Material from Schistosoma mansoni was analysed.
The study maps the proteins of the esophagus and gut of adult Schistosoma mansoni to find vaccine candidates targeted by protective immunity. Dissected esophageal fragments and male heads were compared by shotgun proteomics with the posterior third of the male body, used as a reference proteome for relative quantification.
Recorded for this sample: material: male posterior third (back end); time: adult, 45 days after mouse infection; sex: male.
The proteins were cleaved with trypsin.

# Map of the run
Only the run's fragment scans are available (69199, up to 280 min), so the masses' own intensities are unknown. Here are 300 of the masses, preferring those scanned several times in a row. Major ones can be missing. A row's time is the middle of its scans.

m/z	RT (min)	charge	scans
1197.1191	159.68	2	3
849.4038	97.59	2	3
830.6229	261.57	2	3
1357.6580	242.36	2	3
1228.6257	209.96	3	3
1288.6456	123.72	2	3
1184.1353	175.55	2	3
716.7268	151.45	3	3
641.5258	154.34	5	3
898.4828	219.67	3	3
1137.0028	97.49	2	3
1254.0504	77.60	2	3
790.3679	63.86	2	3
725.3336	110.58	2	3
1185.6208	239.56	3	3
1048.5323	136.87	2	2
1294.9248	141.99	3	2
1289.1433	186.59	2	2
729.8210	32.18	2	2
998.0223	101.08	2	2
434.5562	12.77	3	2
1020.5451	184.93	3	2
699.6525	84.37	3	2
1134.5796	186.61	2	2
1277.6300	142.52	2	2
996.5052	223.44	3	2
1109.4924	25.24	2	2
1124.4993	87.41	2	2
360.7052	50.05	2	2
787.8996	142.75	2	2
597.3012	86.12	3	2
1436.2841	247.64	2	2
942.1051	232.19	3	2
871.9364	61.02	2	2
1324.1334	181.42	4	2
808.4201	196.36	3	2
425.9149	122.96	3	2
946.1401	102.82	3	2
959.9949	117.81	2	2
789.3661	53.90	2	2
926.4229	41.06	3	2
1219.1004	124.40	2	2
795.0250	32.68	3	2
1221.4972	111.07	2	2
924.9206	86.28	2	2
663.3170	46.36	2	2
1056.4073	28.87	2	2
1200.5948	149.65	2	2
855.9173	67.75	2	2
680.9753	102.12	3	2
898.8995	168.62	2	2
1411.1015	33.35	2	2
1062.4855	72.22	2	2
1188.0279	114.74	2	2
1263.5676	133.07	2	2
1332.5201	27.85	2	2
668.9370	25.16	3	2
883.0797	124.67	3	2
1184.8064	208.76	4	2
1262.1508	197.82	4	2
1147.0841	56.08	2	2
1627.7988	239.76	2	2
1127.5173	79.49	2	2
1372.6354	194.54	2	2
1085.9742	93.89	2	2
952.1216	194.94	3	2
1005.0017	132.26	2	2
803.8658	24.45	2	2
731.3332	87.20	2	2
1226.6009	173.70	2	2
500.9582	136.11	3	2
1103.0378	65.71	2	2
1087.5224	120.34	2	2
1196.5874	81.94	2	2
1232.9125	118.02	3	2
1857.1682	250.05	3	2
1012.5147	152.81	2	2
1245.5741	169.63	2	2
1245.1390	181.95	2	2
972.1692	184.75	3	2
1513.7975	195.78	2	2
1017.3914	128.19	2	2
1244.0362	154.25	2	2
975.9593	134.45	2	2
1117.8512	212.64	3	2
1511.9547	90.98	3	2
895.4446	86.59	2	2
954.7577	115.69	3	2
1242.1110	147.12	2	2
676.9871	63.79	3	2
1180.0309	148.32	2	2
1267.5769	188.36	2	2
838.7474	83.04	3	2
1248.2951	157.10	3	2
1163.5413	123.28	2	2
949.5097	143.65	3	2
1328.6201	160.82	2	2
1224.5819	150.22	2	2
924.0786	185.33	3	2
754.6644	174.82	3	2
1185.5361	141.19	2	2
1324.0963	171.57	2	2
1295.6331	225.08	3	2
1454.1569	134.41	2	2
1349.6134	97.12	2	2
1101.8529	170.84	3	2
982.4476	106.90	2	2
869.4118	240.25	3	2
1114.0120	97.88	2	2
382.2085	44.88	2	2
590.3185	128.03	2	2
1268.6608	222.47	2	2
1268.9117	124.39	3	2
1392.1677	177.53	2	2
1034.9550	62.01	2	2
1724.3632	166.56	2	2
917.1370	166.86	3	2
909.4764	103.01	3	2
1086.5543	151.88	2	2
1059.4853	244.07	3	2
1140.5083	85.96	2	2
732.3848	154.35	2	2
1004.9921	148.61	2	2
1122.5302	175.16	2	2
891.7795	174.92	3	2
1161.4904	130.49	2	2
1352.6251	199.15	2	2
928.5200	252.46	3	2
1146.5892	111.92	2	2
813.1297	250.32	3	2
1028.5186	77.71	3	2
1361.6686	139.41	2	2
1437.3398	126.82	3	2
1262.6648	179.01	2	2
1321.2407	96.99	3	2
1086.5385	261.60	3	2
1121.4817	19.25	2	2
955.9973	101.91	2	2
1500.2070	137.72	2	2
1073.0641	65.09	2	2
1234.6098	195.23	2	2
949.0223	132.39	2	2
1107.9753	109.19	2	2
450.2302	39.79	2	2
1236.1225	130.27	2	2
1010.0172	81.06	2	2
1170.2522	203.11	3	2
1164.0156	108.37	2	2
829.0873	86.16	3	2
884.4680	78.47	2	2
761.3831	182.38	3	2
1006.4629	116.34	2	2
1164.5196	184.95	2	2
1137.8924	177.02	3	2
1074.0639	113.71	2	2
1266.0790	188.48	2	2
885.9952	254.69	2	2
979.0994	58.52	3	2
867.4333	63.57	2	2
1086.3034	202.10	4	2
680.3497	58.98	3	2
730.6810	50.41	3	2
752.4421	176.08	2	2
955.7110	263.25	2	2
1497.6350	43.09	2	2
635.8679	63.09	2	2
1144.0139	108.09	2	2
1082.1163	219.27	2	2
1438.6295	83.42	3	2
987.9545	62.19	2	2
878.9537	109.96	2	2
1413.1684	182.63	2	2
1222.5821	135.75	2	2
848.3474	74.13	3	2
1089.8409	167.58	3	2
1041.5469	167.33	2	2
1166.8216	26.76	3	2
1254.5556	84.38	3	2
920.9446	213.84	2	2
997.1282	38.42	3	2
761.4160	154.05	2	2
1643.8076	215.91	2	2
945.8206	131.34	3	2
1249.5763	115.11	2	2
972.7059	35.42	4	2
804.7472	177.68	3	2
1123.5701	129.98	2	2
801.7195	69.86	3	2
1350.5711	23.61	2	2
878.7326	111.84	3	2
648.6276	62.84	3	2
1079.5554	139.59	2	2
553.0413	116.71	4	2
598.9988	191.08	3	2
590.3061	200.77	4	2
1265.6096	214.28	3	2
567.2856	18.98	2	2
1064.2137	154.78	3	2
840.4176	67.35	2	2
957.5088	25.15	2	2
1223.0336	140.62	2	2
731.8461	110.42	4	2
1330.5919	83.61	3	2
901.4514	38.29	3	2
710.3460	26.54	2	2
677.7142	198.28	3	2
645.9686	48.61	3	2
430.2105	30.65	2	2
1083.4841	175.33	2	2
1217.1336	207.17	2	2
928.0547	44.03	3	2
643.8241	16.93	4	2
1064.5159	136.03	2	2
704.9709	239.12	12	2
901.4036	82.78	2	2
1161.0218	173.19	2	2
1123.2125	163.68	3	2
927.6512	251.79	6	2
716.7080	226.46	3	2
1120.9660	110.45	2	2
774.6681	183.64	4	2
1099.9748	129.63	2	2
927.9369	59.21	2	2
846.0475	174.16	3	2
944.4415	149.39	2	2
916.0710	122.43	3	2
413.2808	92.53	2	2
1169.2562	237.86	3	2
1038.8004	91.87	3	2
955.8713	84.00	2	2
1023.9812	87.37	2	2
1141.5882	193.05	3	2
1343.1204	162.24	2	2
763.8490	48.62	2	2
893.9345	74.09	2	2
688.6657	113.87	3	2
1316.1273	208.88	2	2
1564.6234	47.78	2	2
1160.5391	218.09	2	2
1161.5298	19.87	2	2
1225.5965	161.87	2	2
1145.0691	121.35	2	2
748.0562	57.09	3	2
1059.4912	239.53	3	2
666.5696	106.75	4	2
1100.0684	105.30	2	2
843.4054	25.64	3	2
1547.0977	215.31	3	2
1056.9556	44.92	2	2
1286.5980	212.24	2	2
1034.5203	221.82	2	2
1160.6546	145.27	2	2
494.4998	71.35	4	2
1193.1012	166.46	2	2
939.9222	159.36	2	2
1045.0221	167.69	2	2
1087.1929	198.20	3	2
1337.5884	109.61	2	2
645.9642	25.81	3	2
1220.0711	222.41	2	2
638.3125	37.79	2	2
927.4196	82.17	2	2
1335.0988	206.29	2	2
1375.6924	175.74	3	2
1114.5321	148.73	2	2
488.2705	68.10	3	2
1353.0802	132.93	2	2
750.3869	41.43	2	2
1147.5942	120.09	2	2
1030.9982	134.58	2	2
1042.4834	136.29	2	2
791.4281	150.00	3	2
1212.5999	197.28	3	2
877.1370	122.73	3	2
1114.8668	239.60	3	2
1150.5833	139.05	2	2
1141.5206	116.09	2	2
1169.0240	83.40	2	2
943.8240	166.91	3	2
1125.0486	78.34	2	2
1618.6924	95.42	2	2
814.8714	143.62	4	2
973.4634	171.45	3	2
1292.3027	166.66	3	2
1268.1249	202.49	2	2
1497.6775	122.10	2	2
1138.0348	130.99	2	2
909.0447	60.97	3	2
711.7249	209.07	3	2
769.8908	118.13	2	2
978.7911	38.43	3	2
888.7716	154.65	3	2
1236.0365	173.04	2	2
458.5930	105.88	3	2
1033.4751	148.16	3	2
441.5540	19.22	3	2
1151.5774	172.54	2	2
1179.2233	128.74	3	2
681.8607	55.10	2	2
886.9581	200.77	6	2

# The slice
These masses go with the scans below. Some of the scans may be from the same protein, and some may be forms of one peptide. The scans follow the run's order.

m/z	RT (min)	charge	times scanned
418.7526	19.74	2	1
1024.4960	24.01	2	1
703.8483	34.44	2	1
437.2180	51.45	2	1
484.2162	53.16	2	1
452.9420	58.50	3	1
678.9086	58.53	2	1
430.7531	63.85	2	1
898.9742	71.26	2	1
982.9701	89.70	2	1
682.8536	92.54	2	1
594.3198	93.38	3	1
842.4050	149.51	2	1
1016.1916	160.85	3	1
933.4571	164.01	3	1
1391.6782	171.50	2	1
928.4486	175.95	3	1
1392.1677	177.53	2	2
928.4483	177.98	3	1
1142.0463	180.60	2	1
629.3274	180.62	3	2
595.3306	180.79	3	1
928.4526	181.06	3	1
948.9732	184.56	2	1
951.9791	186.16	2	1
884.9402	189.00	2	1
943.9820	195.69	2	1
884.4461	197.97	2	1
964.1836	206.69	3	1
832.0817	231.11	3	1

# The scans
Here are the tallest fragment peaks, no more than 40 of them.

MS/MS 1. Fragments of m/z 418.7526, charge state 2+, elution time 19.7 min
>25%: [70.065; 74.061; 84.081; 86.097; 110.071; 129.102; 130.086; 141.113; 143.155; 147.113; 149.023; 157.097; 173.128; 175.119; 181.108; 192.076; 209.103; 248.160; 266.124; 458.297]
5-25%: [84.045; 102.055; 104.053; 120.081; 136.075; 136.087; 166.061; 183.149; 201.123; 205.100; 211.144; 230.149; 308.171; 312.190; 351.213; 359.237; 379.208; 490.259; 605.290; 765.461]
Candidate peptides:
- AHGIPLTK (0.99)
Protein: Acyl carrier protein (A0AA82N8I4)
Marked peaks: 147.113 = y1, 248.160 = y2, 458.297 = y4, 765.461 = y7, 209.103 = b2, 266.124 = b3, 379.208 = b4, 129.102 = y1-H2O, 130.086 = y1-NH3, 230.149 = y2-H2O, 181.108 = a2, 351.213 = a4, 183.149 = IP-CO internal, 211.144 = IP internal, 308.171 = HGI internal, 312.190 = PLT internal, 70.065 = P immonium, 74.061 = T immonium, 84.081 = K-NH3 immonium, 86.097 = L/I immonium, 110.071 = H immonium

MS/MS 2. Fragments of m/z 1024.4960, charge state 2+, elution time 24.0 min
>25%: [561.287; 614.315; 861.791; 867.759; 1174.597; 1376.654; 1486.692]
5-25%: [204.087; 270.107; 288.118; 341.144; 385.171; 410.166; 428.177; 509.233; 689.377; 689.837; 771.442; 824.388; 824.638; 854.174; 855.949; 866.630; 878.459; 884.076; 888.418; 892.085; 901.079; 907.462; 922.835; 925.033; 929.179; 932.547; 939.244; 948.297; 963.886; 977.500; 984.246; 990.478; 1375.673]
Candidate peptides:
- EASASVQSNPTGETKPTTDK (0.90)
Protein: UV excision repair protein RAD23 (Rad23, A9CBJ4)
Marked peaks: 561.287 = y5, 689.377 = y6, 1174.597 = y11, 1375.673 = y13, 288.118 = b3, 1486.692 = y14-NH3, 270.107 = b3-H2O, 341.144 = b4-H2O, 428.177 = b5-H2O, 385.171 = PTGE internal, 614.315 = PTGETK internal

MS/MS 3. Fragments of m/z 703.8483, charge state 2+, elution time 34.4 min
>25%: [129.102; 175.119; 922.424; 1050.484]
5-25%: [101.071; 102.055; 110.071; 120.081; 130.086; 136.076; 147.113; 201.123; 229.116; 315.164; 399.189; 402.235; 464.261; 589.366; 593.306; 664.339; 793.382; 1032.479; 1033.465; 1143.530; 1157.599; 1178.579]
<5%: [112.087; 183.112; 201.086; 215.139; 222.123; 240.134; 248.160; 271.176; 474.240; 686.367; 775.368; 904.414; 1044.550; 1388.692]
Candidate peptides:
- EVKQEEAEAFAR (0.99)
Protein: Putative rab-2,4,14 (G4VQ12)
Marked peaks: 175.119 = y1, 464.261 = y4, 593.306 = y5, 664.339 = y6, 793.382 = y7, 922.424 = y8, 1050.484 = y9, 1178.579 = y10, 229.116 = b2, 775.368 = y7-H2O, 904.414 = y8-H2O, 1032.479 = y9-H2O, 1033.465 = y9-NH3, 399.189 = b7-NH3++, 1143.530 = b10-H2O, 102.055 = a1, 201.123 = a2, 201.086 = EA internal, 101.071 = Q immonium, 112.087 = R-NH3 immonium, 120.081 = F immonium

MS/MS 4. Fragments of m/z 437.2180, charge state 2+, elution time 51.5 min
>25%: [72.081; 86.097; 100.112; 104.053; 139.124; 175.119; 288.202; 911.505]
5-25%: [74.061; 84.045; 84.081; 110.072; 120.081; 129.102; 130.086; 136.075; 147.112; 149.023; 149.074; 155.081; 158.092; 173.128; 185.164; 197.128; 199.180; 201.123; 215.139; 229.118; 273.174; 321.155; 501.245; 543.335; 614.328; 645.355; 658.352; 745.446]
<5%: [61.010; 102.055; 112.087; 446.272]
Candidate peptides:
- MQPNVER (0.35)
Protein: Putative gyf domain (A0A3Q0KJ79), if the peptide is right
Marked peaks: 175.119 = y1, 614.328 = y5, 158.092 = y1-NH3, 72.081 = V immonium, 84.045 = E-H2O immonium, 102.055 = E immonium, 104.053 = M immonium, 112.087 = R-NH3 immonium

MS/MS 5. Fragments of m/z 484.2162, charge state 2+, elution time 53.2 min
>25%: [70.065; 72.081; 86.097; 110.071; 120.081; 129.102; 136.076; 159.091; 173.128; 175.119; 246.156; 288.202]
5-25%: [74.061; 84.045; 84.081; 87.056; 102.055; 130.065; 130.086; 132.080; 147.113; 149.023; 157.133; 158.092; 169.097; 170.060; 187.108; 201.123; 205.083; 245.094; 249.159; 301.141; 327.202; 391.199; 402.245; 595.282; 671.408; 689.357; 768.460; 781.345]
Candidate peptides:
- WGSEFDAR (0.90)
Protein: UV excision repair protein RAD23 (Rad23, A9CBJ4)
Marked peaks: 175.119 = y1, 246.156 = y2, 781.345 = y7, 158.092 = y1-NH3, 84.045 = E-H2O immonium, 102.055 = E immonium, 120.081 = F immonium, 159.091 = W immonium

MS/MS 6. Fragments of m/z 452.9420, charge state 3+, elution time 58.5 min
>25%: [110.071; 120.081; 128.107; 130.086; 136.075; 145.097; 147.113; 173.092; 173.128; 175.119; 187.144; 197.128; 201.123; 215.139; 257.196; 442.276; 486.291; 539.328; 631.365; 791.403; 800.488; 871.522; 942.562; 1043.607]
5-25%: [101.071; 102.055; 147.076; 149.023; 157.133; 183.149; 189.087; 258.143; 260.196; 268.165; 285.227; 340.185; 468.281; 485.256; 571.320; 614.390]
Candidate peptides:
- VTLTAASVKPLEK (0.99)
Protein: Small ribosomal subunit protein uS10 (Q15EU0)
Marked peaks: 147.113 = y1, 614.390 = y5, 800.488 = y7, 942.562 = y9, 1043.607 = y10, 201.123 = b2, 486.291 = b5, 871.522 = b9, 130.086 = y1-NH3, 258.143 = y2-H2O, 468.281 = b5-H2O, 173.128 = a2, 340.185 = PLE internal, 102.055 = E immonium

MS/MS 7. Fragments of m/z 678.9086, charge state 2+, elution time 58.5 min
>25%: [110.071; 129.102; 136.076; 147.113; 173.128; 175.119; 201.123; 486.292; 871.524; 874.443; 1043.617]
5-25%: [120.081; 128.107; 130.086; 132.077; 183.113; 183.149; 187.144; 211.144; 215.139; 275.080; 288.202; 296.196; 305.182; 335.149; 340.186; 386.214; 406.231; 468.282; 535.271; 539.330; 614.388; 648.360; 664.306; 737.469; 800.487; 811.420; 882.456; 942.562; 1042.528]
The same neutral mass as scan 6, at another charge and at about the same time. Recurring here: scan 6's b2, b5, b9, y1, y5, y7, y9 and y10.
Candidate peptides:
- VTLTAASVKPLEK (0.99)
Protein: Small ribosomal subunit protein uS10 (Q15EU0)
Marked peaks: 147.113 = y1, 614.388 = y5, 800.487 = y7, 942.562 = y9, 1043.617 = y10, 201.123 = b2, 486.292 = b5, 871.524 = b9, 129.102 = y1-H2O, 130.086 = y1-NH3, 183.113 = b2-H2O, 296.196 = b3-H2O, 468.282 = b5-H2O, 173.128 = a2, 183.149 = PL-CO internal, 187.144 = TL-CO internal, 211.144 = PL internal, 215.139 = TL internal, 340.186 = PLE internal
Probable co-eluting peptide: SINC(cam)AYLETSAK, 2+, precursor 678.83. Ions: 305.182 = y3, 406.231 = y4, 535.271 = y5, 648.360 = y6, 811.420 = y7, 882.456 = y8

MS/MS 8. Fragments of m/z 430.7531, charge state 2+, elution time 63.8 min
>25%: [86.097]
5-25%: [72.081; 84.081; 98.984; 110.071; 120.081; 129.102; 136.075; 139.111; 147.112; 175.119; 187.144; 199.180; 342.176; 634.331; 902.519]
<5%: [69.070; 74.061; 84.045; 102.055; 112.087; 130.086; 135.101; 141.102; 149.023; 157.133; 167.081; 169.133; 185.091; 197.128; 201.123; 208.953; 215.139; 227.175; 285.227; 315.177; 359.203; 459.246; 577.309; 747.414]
Candidate peptides:
- ILGFAPSR (0.99)
Protein: Calcium load-activated calcium channel (A0A3Q0KV56)
Marked peaks: 175.119 = y1, 359.203 = y3, 577.309 = y5, 634.331 = y6, 747.414 = y7, 227.175 = b2, 342.176 = y3-NH3, 199.180 = a2, 167.081 = PS-H2O internal, 185.091 = PS internal, 86.097 = L/I immonium, 112.087 = R-NH3 immonium, 120.081 = F immonium

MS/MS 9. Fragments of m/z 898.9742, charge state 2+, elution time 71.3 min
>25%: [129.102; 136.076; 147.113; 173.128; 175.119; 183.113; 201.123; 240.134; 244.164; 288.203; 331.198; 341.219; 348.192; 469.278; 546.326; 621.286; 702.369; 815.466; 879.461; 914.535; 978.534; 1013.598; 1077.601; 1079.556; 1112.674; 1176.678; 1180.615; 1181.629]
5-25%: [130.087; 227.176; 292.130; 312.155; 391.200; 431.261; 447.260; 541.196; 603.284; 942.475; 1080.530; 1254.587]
Candidate peptides:
- VTESGFVVVM(ox)SVSKPSK (0.99)
Protein: UV excision repair protein RAD23 (Rad23, A9CBJ4)
Marked peaks: 147.113 = y1, 331.198 = y3, 546.326 = y5, 879.461 = y8, 978.534 = y9, 1077.601 = y10, 1176.678 = y11, 201.123 = b2, 621.286 = b6, 129.102 = y1-H2O, 130.087 = y1-NH3, 815.466 = y8-CH4SO, 914.535 = y9-CH4SO, 1013.598 = y10-CH4SO, 1112.674 = y11-CH4SO, 183.113 = b2-H2O, 312.155 = b3-H2O, 603.284 = b6-H2O, 173.128 = a2, 292.130 = SGF internal, 391.200 = SGFV internal

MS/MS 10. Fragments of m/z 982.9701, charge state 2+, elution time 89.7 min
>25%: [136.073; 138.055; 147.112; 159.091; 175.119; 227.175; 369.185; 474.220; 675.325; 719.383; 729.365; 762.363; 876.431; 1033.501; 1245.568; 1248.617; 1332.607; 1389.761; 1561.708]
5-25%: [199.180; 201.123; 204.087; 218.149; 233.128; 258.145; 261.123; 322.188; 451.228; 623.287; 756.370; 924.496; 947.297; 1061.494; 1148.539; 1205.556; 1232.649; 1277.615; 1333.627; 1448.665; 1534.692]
Candidate peptides:
- RPDNFVFGQSGAGNNWAK (0.99)
Protein: Tubulin beta chain (A0A3Q0KDZ1)
Marked peaks: 147.112 = y1, 218.149 = y2, 369.185 = b3, 729.365 = b6, 876.431 = b7, 1148.539 = b10, 1205.556 = b11, 1333.627 = b13, 1561.708 = b15, 201.123 = y2-NH3, 451.228 = FVFG internal, 159.091 = W immonium

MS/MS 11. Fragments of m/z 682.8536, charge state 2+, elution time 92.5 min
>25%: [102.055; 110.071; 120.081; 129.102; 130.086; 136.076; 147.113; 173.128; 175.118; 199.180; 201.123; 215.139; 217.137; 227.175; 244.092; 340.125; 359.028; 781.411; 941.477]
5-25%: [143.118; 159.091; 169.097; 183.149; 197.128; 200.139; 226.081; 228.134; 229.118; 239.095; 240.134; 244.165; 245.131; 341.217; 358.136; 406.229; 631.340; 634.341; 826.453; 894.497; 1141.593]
Candidate peptides:
- ENNLLFVETSAK (0.99)
Protein: Putative rab-2,4,14 (G4VQ12)
Marked peaks: 147.113 = y1, 406.229 = y4, 634.341 = y6, 781.411 = y7, 894.497 = y8, 244.092 = b2, 358.136 = b3, 129.102 = y1-H2O, 130.086 = y1-NH3, 200.139 = y2-H2O, 201.123 = y2-NH3, 226.081 = b2-H2O, 340.125 = b3-H2O, 941.477 = b8-H2O, 102.055 = a1, 341.217 = NLL internal, 120.081 = F immonium

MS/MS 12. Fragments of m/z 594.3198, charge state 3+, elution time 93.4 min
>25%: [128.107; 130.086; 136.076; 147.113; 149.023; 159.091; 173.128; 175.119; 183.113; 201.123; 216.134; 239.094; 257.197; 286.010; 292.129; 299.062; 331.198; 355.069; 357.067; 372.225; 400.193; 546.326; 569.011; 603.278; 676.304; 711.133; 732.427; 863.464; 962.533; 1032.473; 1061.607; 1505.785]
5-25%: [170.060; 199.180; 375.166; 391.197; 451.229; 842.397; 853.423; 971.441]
Relative to scan 9, the neutral mass is about 16.00 Da lighter. The peaks in common include scan 9's b2, y1, y3 and y5. Moved by the same mass: that scan's y8 to 863.464, y9 to 962.533, y10 to 1061.607.
Candidate peptides:
- VTESGFVVVMSVSKPSK (0.99)
Protein: UV excision repair protein RAD23 (Rad23, A9CBJ4)
Marked peaks: 147.113 = y1, 331.198 = y3, 546.326 = y5, 732.427 = y7, 863.464 = y8, 962.533 = y9, 1061.607 = y10, 201.123 = b2, 130.086 = y1-NH3, 216.134 = y2-H2O, 183.113 = b2-H2O, 603.278 = b6-H2O, 173.128 = a2, 292.129 = SGF internal, 391.197 = SGFV internal

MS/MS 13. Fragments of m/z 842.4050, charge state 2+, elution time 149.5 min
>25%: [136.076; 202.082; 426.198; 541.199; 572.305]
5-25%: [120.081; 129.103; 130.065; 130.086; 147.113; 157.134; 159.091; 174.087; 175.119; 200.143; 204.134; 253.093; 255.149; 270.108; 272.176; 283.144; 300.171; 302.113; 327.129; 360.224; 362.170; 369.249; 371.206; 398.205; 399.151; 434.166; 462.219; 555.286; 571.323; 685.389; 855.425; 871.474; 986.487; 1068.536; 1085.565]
Candidate peptides:
- NSSYFVDWIPN(deam)NVK (0.90)
- NSSYFVDWIPNN(deam)VK (0.05)
Same sequence; the site is what is uncertain.
Protein: Tubulin beta chain (A0A3Q0KDZ1)
Marked peaks for the first candidate: 147.113 = y1, 360.224 = y3, 572.305 = y5, 685.389 = y6, 871.474 = y7, 986.487 = y8, 1085.565 = y9, 202.082 = b2, 129.103 = y1-H2O, 130.086 = y1-NH3, 1068.536 = y9-NH3, 434.166 = b4-H2O, 174.087 = a2, 272.176 = WI-CO internal, 300.171 = WI internal, 302.113 = DW internal, 327.129 = PN(deam)N internal, 362.170 = FVD internal, 426.198 = PN(deam)NV internal, 120.081 = F immonium, 136.076 = Y immonium, 159.091 = W immonium

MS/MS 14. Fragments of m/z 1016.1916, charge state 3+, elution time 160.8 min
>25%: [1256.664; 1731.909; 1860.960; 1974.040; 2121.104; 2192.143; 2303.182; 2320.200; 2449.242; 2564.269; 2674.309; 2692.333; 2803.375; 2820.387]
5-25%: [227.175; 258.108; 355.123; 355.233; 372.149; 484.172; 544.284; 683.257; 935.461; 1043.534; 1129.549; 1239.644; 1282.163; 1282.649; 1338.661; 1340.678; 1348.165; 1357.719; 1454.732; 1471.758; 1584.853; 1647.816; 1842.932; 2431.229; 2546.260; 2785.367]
Candidate peptides:
- LIQENEQAFLEFINTPVTGTTRPGSQR (0.99)
Protein: UV excision repair protein RAD23 (Rad23, A9CBJ4)
Marked peaks: 544.284 = y5, 1256.664 = y12, 1357.719 = y13, 1471.758 = y14, 1584.853 = y15, 1731.909 = y16, 1860.960 = y17, 1974.040 = y18, 2121.104 = y19, 2192.143 = y20, 2320.200 = y21, 2449.242 = y22, 2692.333 = y24, 2820.387 = y25, 227.175 = b2, 355.233 = b3, 1239.644 = y12-NH3, 1340.678 = y13-NH3, 1454.732 = y14-NH3, 1842.932 = y17-H2O, 2303.182 = y21-NH3, 2431.229 = y22-H2O, 2546.260 = y23-NH3, 2674.309 = y24-H2O, 2803.375 = y25-NH3, 258.108 = QE internal, 372.149 = QEN internal

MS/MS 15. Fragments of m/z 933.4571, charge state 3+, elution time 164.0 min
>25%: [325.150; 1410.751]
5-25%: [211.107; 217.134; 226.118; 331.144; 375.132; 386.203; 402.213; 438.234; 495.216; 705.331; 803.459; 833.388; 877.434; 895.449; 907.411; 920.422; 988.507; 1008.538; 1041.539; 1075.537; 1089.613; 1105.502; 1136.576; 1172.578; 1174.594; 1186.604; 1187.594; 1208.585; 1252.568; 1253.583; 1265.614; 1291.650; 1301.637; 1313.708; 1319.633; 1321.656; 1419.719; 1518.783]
Candidate peptides:
- AGPFGQLFRPDNFVFGQSGAGNNW(ox)AK (0.35)
Protein: Tubulin beta chain (A0A3Q0KDZ1), if the peptide is right
Marked peaks: 705.331 = y6, 833.388 = y8, 920.422 = y9, 1105.502 = y11, 1252.568 = y12, 226.118 = b3, 1186.604 = b11, 402.213 = y3-H2O

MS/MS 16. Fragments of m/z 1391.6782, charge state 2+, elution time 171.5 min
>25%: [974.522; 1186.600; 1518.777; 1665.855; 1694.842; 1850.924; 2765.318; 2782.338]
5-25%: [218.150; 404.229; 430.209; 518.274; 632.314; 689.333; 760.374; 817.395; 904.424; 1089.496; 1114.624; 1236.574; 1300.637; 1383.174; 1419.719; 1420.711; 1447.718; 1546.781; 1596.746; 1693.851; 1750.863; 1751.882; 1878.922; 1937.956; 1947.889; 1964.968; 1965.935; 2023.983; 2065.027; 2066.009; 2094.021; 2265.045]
Relative to scan 10, this peptide measures about 817.42 Da heavier. Shared peaks include that scan's y2. Shifted by that mass: that scan's b3 to 1186.600 (b11 here), b6 to 1546.781 (b14 here), b7 to 1693.851 (b15 here), b10 to 1965.935 (b18 here).
Candidate peptides:
- AGPFGQLFRPDNFVFGQSGAGNNWAK (0.99)
Protein: Tubulin beta chain (A0A3Q0KDZ1)
Marked peaks: 218.150 = y2, 404.229 = y3, 518.274 = y4, 632.314 = y5, 689.333 = y6, 760.374 = y7, 817.395 = y8, 904.424 = y9, 1089.496 = y11, 1236.574 = y12, 1596.746 = y15, 1964.968 = y18, 430.209 = b5, 974.522 = b9, 1186.600 = b11, 1300.637 = b12, 1447.718 = b13, 1546.781 = b14, 1693.851 = b15, 1750.863 = b16, 1878.922 = b17, 1965.935 = b18, 2094.021 = b20, 1947.889 = y18-NH3, 1419.719 = a13, 1518.777 = a14, 1665.855 = a15, 1850.924 = a17, 1937.956 = a18, 1383.174 = p-NH3++, 2782.338 = p, 1420.711 = a13 M+1

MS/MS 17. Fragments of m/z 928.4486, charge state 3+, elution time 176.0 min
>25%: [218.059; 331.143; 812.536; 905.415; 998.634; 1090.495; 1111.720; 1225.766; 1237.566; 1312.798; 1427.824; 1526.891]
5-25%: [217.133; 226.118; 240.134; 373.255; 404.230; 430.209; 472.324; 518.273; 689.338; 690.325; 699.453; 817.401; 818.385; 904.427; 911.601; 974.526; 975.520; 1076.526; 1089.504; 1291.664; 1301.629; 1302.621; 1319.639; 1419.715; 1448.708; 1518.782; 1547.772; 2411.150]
Relative to scan 16, the neutral mass is about 0.98 Da heavier. Shared peaks include scan 16's b5, b9, y3, y4, y6, y8, y9 and y11. Shifted by that mass: scan 16's b12 to 1301.629, b13 to 1448.708, b14 to 1547.772.
Candidate peptides:
- AGPFGQLFRPDN(deam)FVFGQSGAGNNWAK (0.95)
Protein: Tubulin beta chain (A0A3Q0KDZ1)
Marked peaks: 404.230 = y3, 518.273 = y4, 689.338 = y6, 817.401 = y8, 904.427 = y9, 1089.504 = y11, 905.415 = y17++, 2411.150 = y22, 226.118 = b3, 430.209 = b5, 974.526 = b9, 1301.629 = b12, 1448.708 = b13, 1547.772 = b14, 1076.526 = b21++, 1319.639 = y24-NH3++

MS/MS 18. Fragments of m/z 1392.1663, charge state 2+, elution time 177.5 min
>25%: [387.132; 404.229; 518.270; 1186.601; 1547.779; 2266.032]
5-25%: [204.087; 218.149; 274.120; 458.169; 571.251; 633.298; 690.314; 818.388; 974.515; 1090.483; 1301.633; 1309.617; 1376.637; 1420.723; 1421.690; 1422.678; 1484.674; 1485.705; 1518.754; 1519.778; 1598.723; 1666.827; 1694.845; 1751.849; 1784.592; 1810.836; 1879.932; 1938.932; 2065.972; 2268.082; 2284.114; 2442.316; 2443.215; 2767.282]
Same neutral mass as scan 17, in a different charge state, but 2 min later. The peaks in common include scan 17's b9, b12, b14, y3 and y4.
Candidate peptides:
- AGPFGQLFRPDN(deam)FVFGQSGAGNNWAK (0.85)
Protein: Tubulin beta chain (A0A3Q0KDZ1)
Marked peaks: 218.149 = y2, 404.229 = y3, 518.270 = y4, 974.515 = b9, 1186.601 = b11, 1301.633 = b12, 1547.779 = b14, 1694.845 = b15, 1751.849 = b16, 1879.932 = b17, 2266.032 = b22, 1519.778 = a14

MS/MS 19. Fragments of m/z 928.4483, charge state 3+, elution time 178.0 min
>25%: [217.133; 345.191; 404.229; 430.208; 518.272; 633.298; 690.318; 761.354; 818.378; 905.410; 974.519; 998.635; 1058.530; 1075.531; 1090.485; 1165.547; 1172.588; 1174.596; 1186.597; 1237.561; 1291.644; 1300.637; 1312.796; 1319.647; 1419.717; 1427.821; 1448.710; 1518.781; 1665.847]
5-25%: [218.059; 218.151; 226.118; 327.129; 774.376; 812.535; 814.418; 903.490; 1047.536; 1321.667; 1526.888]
Same precursor as scan 17, but 2 min later. A modification may sit on another residue here, which would move the fragments between the two sites. Recurring here: that scan's b3, b5, b9, y3 and y4.
Candidate peptides:
- AGPFGQLFRPDNFVFGQSGAGN(deam)NWAK (0.85)
- AGPFGQLFRPDNFVFGQSGAGNN(deam)WAK (0.15)
Same sequence; the site is what is uncertain.
Protein: Tubulin beta chain (A0A3Q0KDZ1)
Marked peaks for the first candidate: 218.151 = y2, 404.229 = y3, 518.272 = y4, 633.298 = y5, 690.318 = y6, 761.354 = y7, 818.378 = y8, 905.410 = y9, 1090.485 = y11, 1237.561 = y12, 226.118 = b3, 430.208 = b5, 974.519 = b9, 1186.597 = b11, 1300.637 = b12, 327.129 = PDN internal

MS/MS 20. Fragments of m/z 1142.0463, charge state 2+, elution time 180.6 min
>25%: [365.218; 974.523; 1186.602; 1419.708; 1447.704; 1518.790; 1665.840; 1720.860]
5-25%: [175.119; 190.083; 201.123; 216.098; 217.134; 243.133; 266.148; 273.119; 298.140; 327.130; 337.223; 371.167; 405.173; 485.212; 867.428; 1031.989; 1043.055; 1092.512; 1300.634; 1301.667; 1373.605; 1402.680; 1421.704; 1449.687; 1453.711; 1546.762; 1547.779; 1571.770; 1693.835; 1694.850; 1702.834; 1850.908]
Compared with scan 16, this peptide measures about 499.26 Da lighter. The peaks in common include scan 16's b9, b11, b12, b13, b14 and b15.
Candidate peptides:
- AGPFGQLFRPDNFVFGQSGAGN (0.90)
Protein: Tubulin beta chain (A0A3Q0KDZ1)
Marked peaks: 190.083 = y2, 405.173 = y5, 974.523 = b9, 1186.602 = b11, 1300.634 = b12, 1447.704 = b13, 1546.762 = b14, 1693.835 = b15, 867.428 = b16-NH3++, 1419.708 = a13, 1518.790 = a14, 1665.840 = a15, 216.098 = SGA internal, 273.119 = GQS internal, 327.130 = PDN internal, 1547.779 = b14 M+1, 1694.850 = b15 M+1

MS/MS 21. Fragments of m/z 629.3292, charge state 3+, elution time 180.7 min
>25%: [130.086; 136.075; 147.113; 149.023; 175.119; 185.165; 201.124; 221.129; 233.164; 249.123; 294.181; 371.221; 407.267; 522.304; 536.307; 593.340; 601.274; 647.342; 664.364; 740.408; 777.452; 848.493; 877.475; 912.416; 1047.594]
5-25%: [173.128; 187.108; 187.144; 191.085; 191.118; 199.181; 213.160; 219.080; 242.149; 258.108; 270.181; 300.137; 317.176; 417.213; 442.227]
Candidate peptides:
- MSVTFIGNSTAIQELFK (0.99)
Protein: Tubulin beta chain (A0A3Q0KDZ1)
Marked peaks: 147.113 = y1, 294.181 = y2, 407.267 = y3, 536.307 = y4, 664.364 = y5, 777.452 = y6, 848.493 = y7, 219.080 = b2, 130.086 = y1-NH3, 647.342 = y5-NH3, 300.137 = b3-H2O, 191.085 = a2, 442.227 = AIQE internal
Probable co-eluting peptide: FAVEHNVDMVFASFIR, 3+, precursor 627.98. Ions: 175.119 = y1, 522.304 = y4, 593.340 = y5, 740.408 = y6, 912.416 = b8

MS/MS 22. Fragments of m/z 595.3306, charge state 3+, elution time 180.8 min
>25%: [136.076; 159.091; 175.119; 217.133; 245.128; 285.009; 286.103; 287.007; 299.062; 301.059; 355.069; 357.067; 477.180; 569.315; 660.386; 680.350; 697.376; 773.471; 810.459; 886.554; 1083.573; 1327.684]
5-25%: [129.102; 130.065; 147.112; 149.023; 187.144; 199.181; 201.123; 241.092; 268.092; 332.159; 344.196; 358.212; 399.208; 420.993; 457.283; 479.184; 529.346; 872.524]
Candidate peptides:
- LPFVPFSWIQGLSHR (0.90)
Protein: Calcium load-activated calcium channel (A0A3Q0KV56)
Marked peaks: 175.119 = y1, 399.208 = y3, 569.315 = y5, 697.376 = y6, 810.459 = y7, 1083.573 = y9, 1327.684 = y11, 358.212 = b3, 457.283 = b4, 680.350 = y6-NH3, 332.159 = PFS internal, 344.196 = PFV internal, 159.091 = W immonium

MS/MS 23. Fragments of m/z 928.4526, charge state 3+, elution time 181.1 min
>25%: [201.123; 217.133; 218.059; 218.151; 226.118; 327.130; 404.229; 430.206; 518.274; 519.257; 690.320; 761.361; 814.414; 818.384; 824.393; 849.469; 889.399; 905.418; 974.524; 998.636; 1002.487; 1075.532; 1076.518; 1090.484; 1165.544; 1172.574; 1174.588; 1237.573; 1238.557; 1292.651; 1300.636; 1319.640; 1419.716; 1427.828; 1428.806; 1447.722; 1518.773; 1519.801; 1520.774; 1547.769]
Same precursor as scan 17, but 5 min later. A modification may sit on another residue here, which would move the fragments between the two sites. Recurring here: that scan's b3, b5, b9, y3 and y4.
Candidate peptides:
- AGPFGQLFRPDNFVFGQSGAGN(deam)NWAK (0.55)
- AGPFGQLFRPDNFVFGQSGAGNN(deam)WAK (0.40)
Same sequence; the site is what is uncertain.
Protein: Tubulin beta chain (A0A3Q0KDZ1)
Marked peaks for the first candidate: 218.151 = y2, 404.229 = y3, 518.274 = y4, 690.320 = y6, 761.361 = y7, 818.384 = y8, 905.418 = y9, 1090.484 = y11, 1237.573 = y12, 226.118 = b3, 430.206 = b5, 974.524 = b9, 1300.636 = b12, 1447.722 = b13, 201.123 = y2-NH3, 1319.640 = y24-NH3++, 1419.716 = a13, 327.130 = PDN internal

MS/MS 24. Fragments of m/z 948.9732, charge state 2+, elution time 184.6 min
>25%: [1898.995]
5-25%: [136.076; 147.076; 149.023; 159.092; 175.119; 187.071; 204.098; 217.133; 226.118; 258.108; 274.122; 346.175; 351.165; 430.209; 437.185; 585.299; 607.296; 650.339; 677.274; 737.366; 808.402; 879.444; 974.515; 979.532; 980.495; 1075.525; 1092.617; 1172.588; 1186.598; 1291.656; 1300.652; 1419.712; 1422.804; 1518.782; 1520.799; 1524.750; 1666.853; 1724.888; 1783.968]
Compared with scan 20, this peptide measures about 386.15 Da lighter. Shared peaks include scan 20's b9, b11 and b12.
Candidate peptides:
- AGPFGQLFRPDNFVFGQ (0.99)
Protein: Tubulin beta chain (A0A3Q0KDZ1)
Marked peaks: 147.076 = y1, 204.098 = y2, 351.165 = y3, 1524.750 = y13, 226.118 = b3, 430.209 = b5, 974.515 = b9, 1186.598 = b11, 1300.652 = b12, 187.071 = y2-NH3

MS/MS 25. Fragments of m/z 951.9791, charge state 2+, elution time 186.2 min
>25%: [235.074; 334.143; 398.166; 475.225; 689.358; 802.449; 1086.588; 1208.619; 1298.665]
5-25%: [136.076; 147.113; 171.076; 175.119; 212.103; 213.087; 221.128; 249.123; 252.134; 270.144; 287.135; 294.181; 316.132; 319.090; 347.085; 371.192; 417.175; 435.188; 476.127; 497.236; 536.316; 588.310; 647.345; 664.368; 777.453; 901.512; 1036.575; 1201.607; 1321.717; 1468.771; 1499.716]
Against scan 21, this peptide measures about 16.98 Da heavier. Recurring here: scan 21's y1, y2, y4, y5 and y6.
Candidate peptides:
- M(ox)SVTFIGN(deam)STAIQELFK (0.98)
Protein: Tubulin beta chain (A0A3Q0KDZ1)
Marked peaks: 147.113 = y1, 294.181 = y2, 536.316 = y4, 664.368 = y5, 777.453 = y6, 1036.575 = y9, 1208.619 = y11, 1321.717 = y12, 1468.771 = y13, 235.074 = b2, 334.143 = b3, 435.188 = b4, 647.345 = y5-NH3, 171.076 = b2-CH4SO, 270.144 = b3-CH4SO, 316.132 = b3-H2O, 371.192 = b4-CH4SO, 417.175 = b4-H2O

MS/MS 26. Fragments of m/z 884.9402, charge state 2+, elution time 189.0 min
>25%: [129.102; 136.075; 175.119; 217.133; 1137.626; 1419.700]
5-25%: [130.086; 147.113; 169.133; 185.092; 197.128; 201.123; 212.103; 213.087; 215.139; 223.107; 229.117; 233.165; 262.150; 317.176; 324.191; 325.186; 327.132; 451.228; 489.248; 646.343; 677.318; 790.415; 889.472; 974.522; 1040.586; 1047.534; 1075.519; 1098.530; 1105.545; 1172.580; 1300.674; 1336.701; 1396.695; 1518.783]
Candidate peptides:
- AGPFGQLFRPDNFVFG (0.75)
Protein: Tubulin beta chain (A0A3Q0KDZ1), if the peptide is right
Marked peaks: 223.107 = y2, 1098.530 = y9, 1396.695 = y12, 974.522 = b9

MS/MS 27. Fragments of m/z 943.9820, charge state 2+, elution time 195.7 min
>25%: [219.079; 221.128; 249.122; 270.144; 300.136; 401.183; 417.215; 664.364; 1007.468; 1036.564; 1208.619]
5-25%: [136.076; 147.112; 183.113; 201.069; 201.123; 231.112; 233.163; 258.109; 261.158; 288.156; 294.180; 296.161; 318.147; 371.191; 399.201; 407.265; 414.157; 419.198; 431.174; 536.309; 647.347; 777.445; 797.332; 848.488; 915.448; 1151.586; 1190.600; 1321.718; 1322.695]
Against scan 21, the neutral mass is about 0.98 Da heavier. Shared peaks include scan 21's b2, y1, y2, y3, y4, y5, y6 and y7.
Candidate peptides:
- MSVTFIGN(deam)STAIQELFK (0.99)
Protein: Tubulin beta chain (A0A3Q0KDZ1)
Marked peaks: 147.112 = y1, 294.180 = y2, 407.265 = y3, 536.309 = y4, 664.364 = y5, 777.445 = y6, 848.488 = y7, 1036.564 = y9, 1151.586 = y10, 1208.619 = y11, 1321.718 = y12, 219.079 = b2, 318.147 = b3, 419.198 = b4, 647.347 = y5-NH3, 1190.600 = y11-H2O, 201.069 = b2-H2O, 300.136 = b3-H2O, 401.183 = b4-H2O, 183.113 = VT-H2O internal, 201.123 = VT internal, 221.128 = TF-CO internal, 231.112 = TF-H2O internal, 233.163 = FI-CO internal, 249.122 = TF internal, 258.109 = QE internal, 261.158 = FI internal, 270.144 = SVT-H2O internal, 288.156 = SVT internal, 371.191 = IQE internal

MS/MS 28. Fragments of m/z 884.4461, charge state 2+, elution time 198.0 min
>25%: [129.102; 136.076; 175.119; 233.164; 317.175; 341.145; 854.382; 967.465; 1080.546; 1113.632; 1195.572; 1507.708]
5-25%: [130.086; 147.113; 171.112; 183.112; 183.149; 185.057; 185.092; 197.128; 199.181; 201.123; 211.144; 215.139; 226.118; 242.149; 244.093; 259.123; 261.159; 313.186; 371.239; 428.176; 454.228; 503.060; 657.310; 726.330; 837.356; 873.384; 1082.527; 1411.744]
Candidate peptides:
- FLSPQDIIQYLC(cam)DR (0.90)
Protein: Acyl carrier protein (A0AA82N8I4)
Marked peaks: 175.119 = y1, 726.330 = y5, 854.382 = y6, 967.465 = y7, 1080.546 = y8, 1195.572 = y9, 1507.708 = y12, 261.159 = b2, 837.356 = y6-NH3, 233.164 = a2, 183.112 = LS-H2O internal, 185.092 = SP internal, 201.123 = LS internal, 226.118 = PQ internal, 242.149 = IQ internal, 244.093 = QD internal, 341.145 = PQD internal, 428.176 = SPQD internal, 454.228 = PQDI internal, 136.076 = Y immonium

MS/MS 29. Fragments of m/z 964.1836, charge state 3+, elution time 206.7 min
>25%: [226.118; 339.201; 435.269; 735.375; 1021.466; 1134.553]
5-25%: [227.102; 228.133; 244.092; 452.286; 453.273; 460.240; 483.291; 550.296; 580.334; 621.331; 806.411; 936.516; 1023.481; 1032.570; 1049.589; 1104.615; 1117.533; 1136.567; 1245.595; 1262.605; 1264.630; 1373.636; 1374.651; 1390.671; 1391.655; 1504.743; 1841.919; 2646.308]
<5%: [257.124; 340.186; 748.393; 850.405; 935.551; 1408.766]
Candidate peptides:
- ALVQANPELLPQLIQQIGNDNADLFR (0.90)
Protein: UV excision repair protein RAD23 (Rad23, A9CBJ4)
Marked peaks: 435.269 = y3, 550.296 = y4, 621.331 = y5, 735.375 = y6, 850.405 = y7, 1021.466 = y9, 1134.553 = y10, 1262.605 = y11, 1390.671 = y12, 1841.919 = y16, 483.291 = b5, 936.516 = b9, 1049.589 = b10, 1117.533 = y10-NH3, 1245.595 = y11-NH3, 1373.636 = y12-NH3, 806.411 = b8-NH3, 1032.570 = b10-NH3, 226.118 = PQ internal, 227.102 = PE internal, 228.133 = VQ internal, 257.124 = QQ internal, 339.201 = LPQ internal, 340.186 = PEL internal, 452.286 = LLPQ internal, 1374.651 = y12-NH3 M+1

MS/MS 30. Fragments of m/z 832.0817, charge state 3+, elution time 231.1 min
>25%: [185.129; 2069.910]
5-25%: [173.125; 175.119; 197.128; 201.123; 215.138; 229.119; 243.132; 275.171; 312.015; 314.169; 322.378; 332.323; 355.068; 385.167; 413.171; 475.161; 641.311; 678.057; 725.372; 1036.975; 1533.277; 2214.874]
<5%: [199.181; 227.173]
Candidate peptides: not identified

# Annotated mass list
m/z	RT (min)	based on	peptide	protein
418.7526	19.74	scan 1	AHGIPLTK	Acyl carrier protein (A0AA82N8I4)
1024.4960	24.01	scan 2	EASASVQSNPTGETKPTTDK	Rad23
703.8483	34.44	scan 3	EVKQEEAEAFAR	Putative rab-2,4,14 (G4VQ12)
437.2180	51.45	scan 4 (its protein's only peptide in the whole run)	MQPNVER (only a guess)	Putative gyf domain (A0A3Q0KJ79), if the peptide is right (rests on one peptide)
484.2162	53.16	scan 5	WGSEFDAR	Rad23
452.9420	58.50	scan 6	VTLTAASVKPLEK	Small ribosomal subunit protein uS10 (Q15EU0)
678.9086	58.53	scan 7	VTLTAASVKPLEK	Small ribosomal subunit protein uS10 (Q15EU0)
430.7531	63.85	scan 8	ILGFAPSR	Calcium load-activated calcium channel (A0A3Q0KV56)
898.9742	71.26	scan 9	VTESGFVVVM(ox)SVSKPSK	Rad23
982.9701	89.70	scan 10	RPDNFVFGQSGAGNNWAK	Tubulin beta chain (A0A3Q0KDZ1)
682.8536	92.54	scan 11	ENNLLFVETSAK	Putative rab-2,4,14 (G4VQ12)
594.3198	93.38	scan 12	VTESGFVVVMSVSKPSK	Rad23
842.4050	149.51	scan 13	NSSYFVDWIPN(deam)NVK (site uncertain)	Tubulin beta chain (A0A3Q0KDZ1)
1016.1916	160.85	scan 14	LIQENEQAFLEFINTPVTGTTRPGSQR	Rad23
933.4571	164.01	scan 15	AGPFGQLFRPDNFVFGQSGAGNNW(ox)AK (only a guess)	Tubulin beta chain (A0A3Q0KDZ1), if the peptide is right
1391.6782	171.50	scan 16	AGPFGQLFRPDNFVFGQSGAGNNWAK	Tubulin beta chain (A0A3Q0KDZ1)
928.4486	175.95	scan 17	AGPFGQLFRPDN(deam)FVFGQSGAGNNWAK	Tubulin beta chain (A0A3Q0KDZ1)
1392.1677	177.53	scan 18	AGPFGQLFRPDN(deam)FVFGQSGAGNNWAK	Tubulin beta chain (A0A3Q0KDZ1)
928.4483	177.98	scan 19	AGPFGQLFRPDNFVFGQSGAGN(deam)NWAK (site uncertain)	Tubulin beta chain (A0A3Q0KDZ1)
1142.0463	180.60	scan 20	AGPFGQLFRPDNFVFGQSGAGN	Tubulin beta chain (A0A3Q0KDZ1)
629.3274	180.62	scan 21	MSVTFIGNSTAIQELFK	Tubulin beta chain (A0A3Q0KDZ1)
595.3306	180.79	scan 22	LPFVPFSWIQGLSHR	Calcium load-activated calcium channel (A0A3Q0KV56)
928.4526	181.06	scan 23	AGPFGQLFRPDNFVFGQSGAGN(deam)NWAK (site uncertain)	Tubulin beta chain (A0A3Q0KDZ1)
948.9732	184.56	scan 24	AGPFGQLFRPDNFVFGQ	Tubulin beta chain (A0A3Q0KDZ1)
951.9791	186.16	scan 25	M(ox)SVTFIGN(deam)STAIQELFK	Tubulin beta chain (A0A3Q0KDZ1)
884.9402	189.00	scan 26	AGPFGQLFRPDNFVFG (uncertain)	Tubulin beta chain (A0A3Q0KDZ1), if the peptide is right
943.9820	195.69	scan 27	MSVTFIGN(deam)STAIQELFK	Tubulin beta chain (A0A3Q0KDZ1)
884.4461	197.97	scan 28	FLSPQDIIQYLC(cam)DR	Acyl carrier protein (A0AA82N8I4)
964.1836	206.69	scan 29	ALVQANPELLPQLIQQIGNDNADLFR	Rad23
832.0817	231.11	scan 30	unknown	-

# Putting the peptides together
- Scans 1 and 28: 2 peptides of Acyl carrier protein (A0AA82N8I4). These scans cover residues 53-60 and 122-135 of its 140 residues.
- Scans 2, 5, 9, 12, 14 and 29: 5 peptides of UV excision repair protein RAD23 (Rad23, A9CBJ4). These scans cover residues 34-41, 63-79, 84-103 and 247-299 of its 354 residues.
- Scans 3 and 11: 2 peptides of Putative rab-2,4,14 (G4VQ12). These scans cover residues 128-151 of its 216 residues.
- Scans 8 and 22: 2 peptides of Calcium load-activated calcium channel (A0A3Q0KV56). These scans cover residues 114-128 and 158-165 of its 177 residues.
- Scans 10, 13, 16, 17, 18, 19, 20, 21, 23, 24, 25 and 27: 6 peptides of Tubulin beta chain (A0A3Q0KDZ1). These scans cover residues 78-103, 337-350 and 363-379 of its 443 residues. Scans 15 and 26 may belong here too.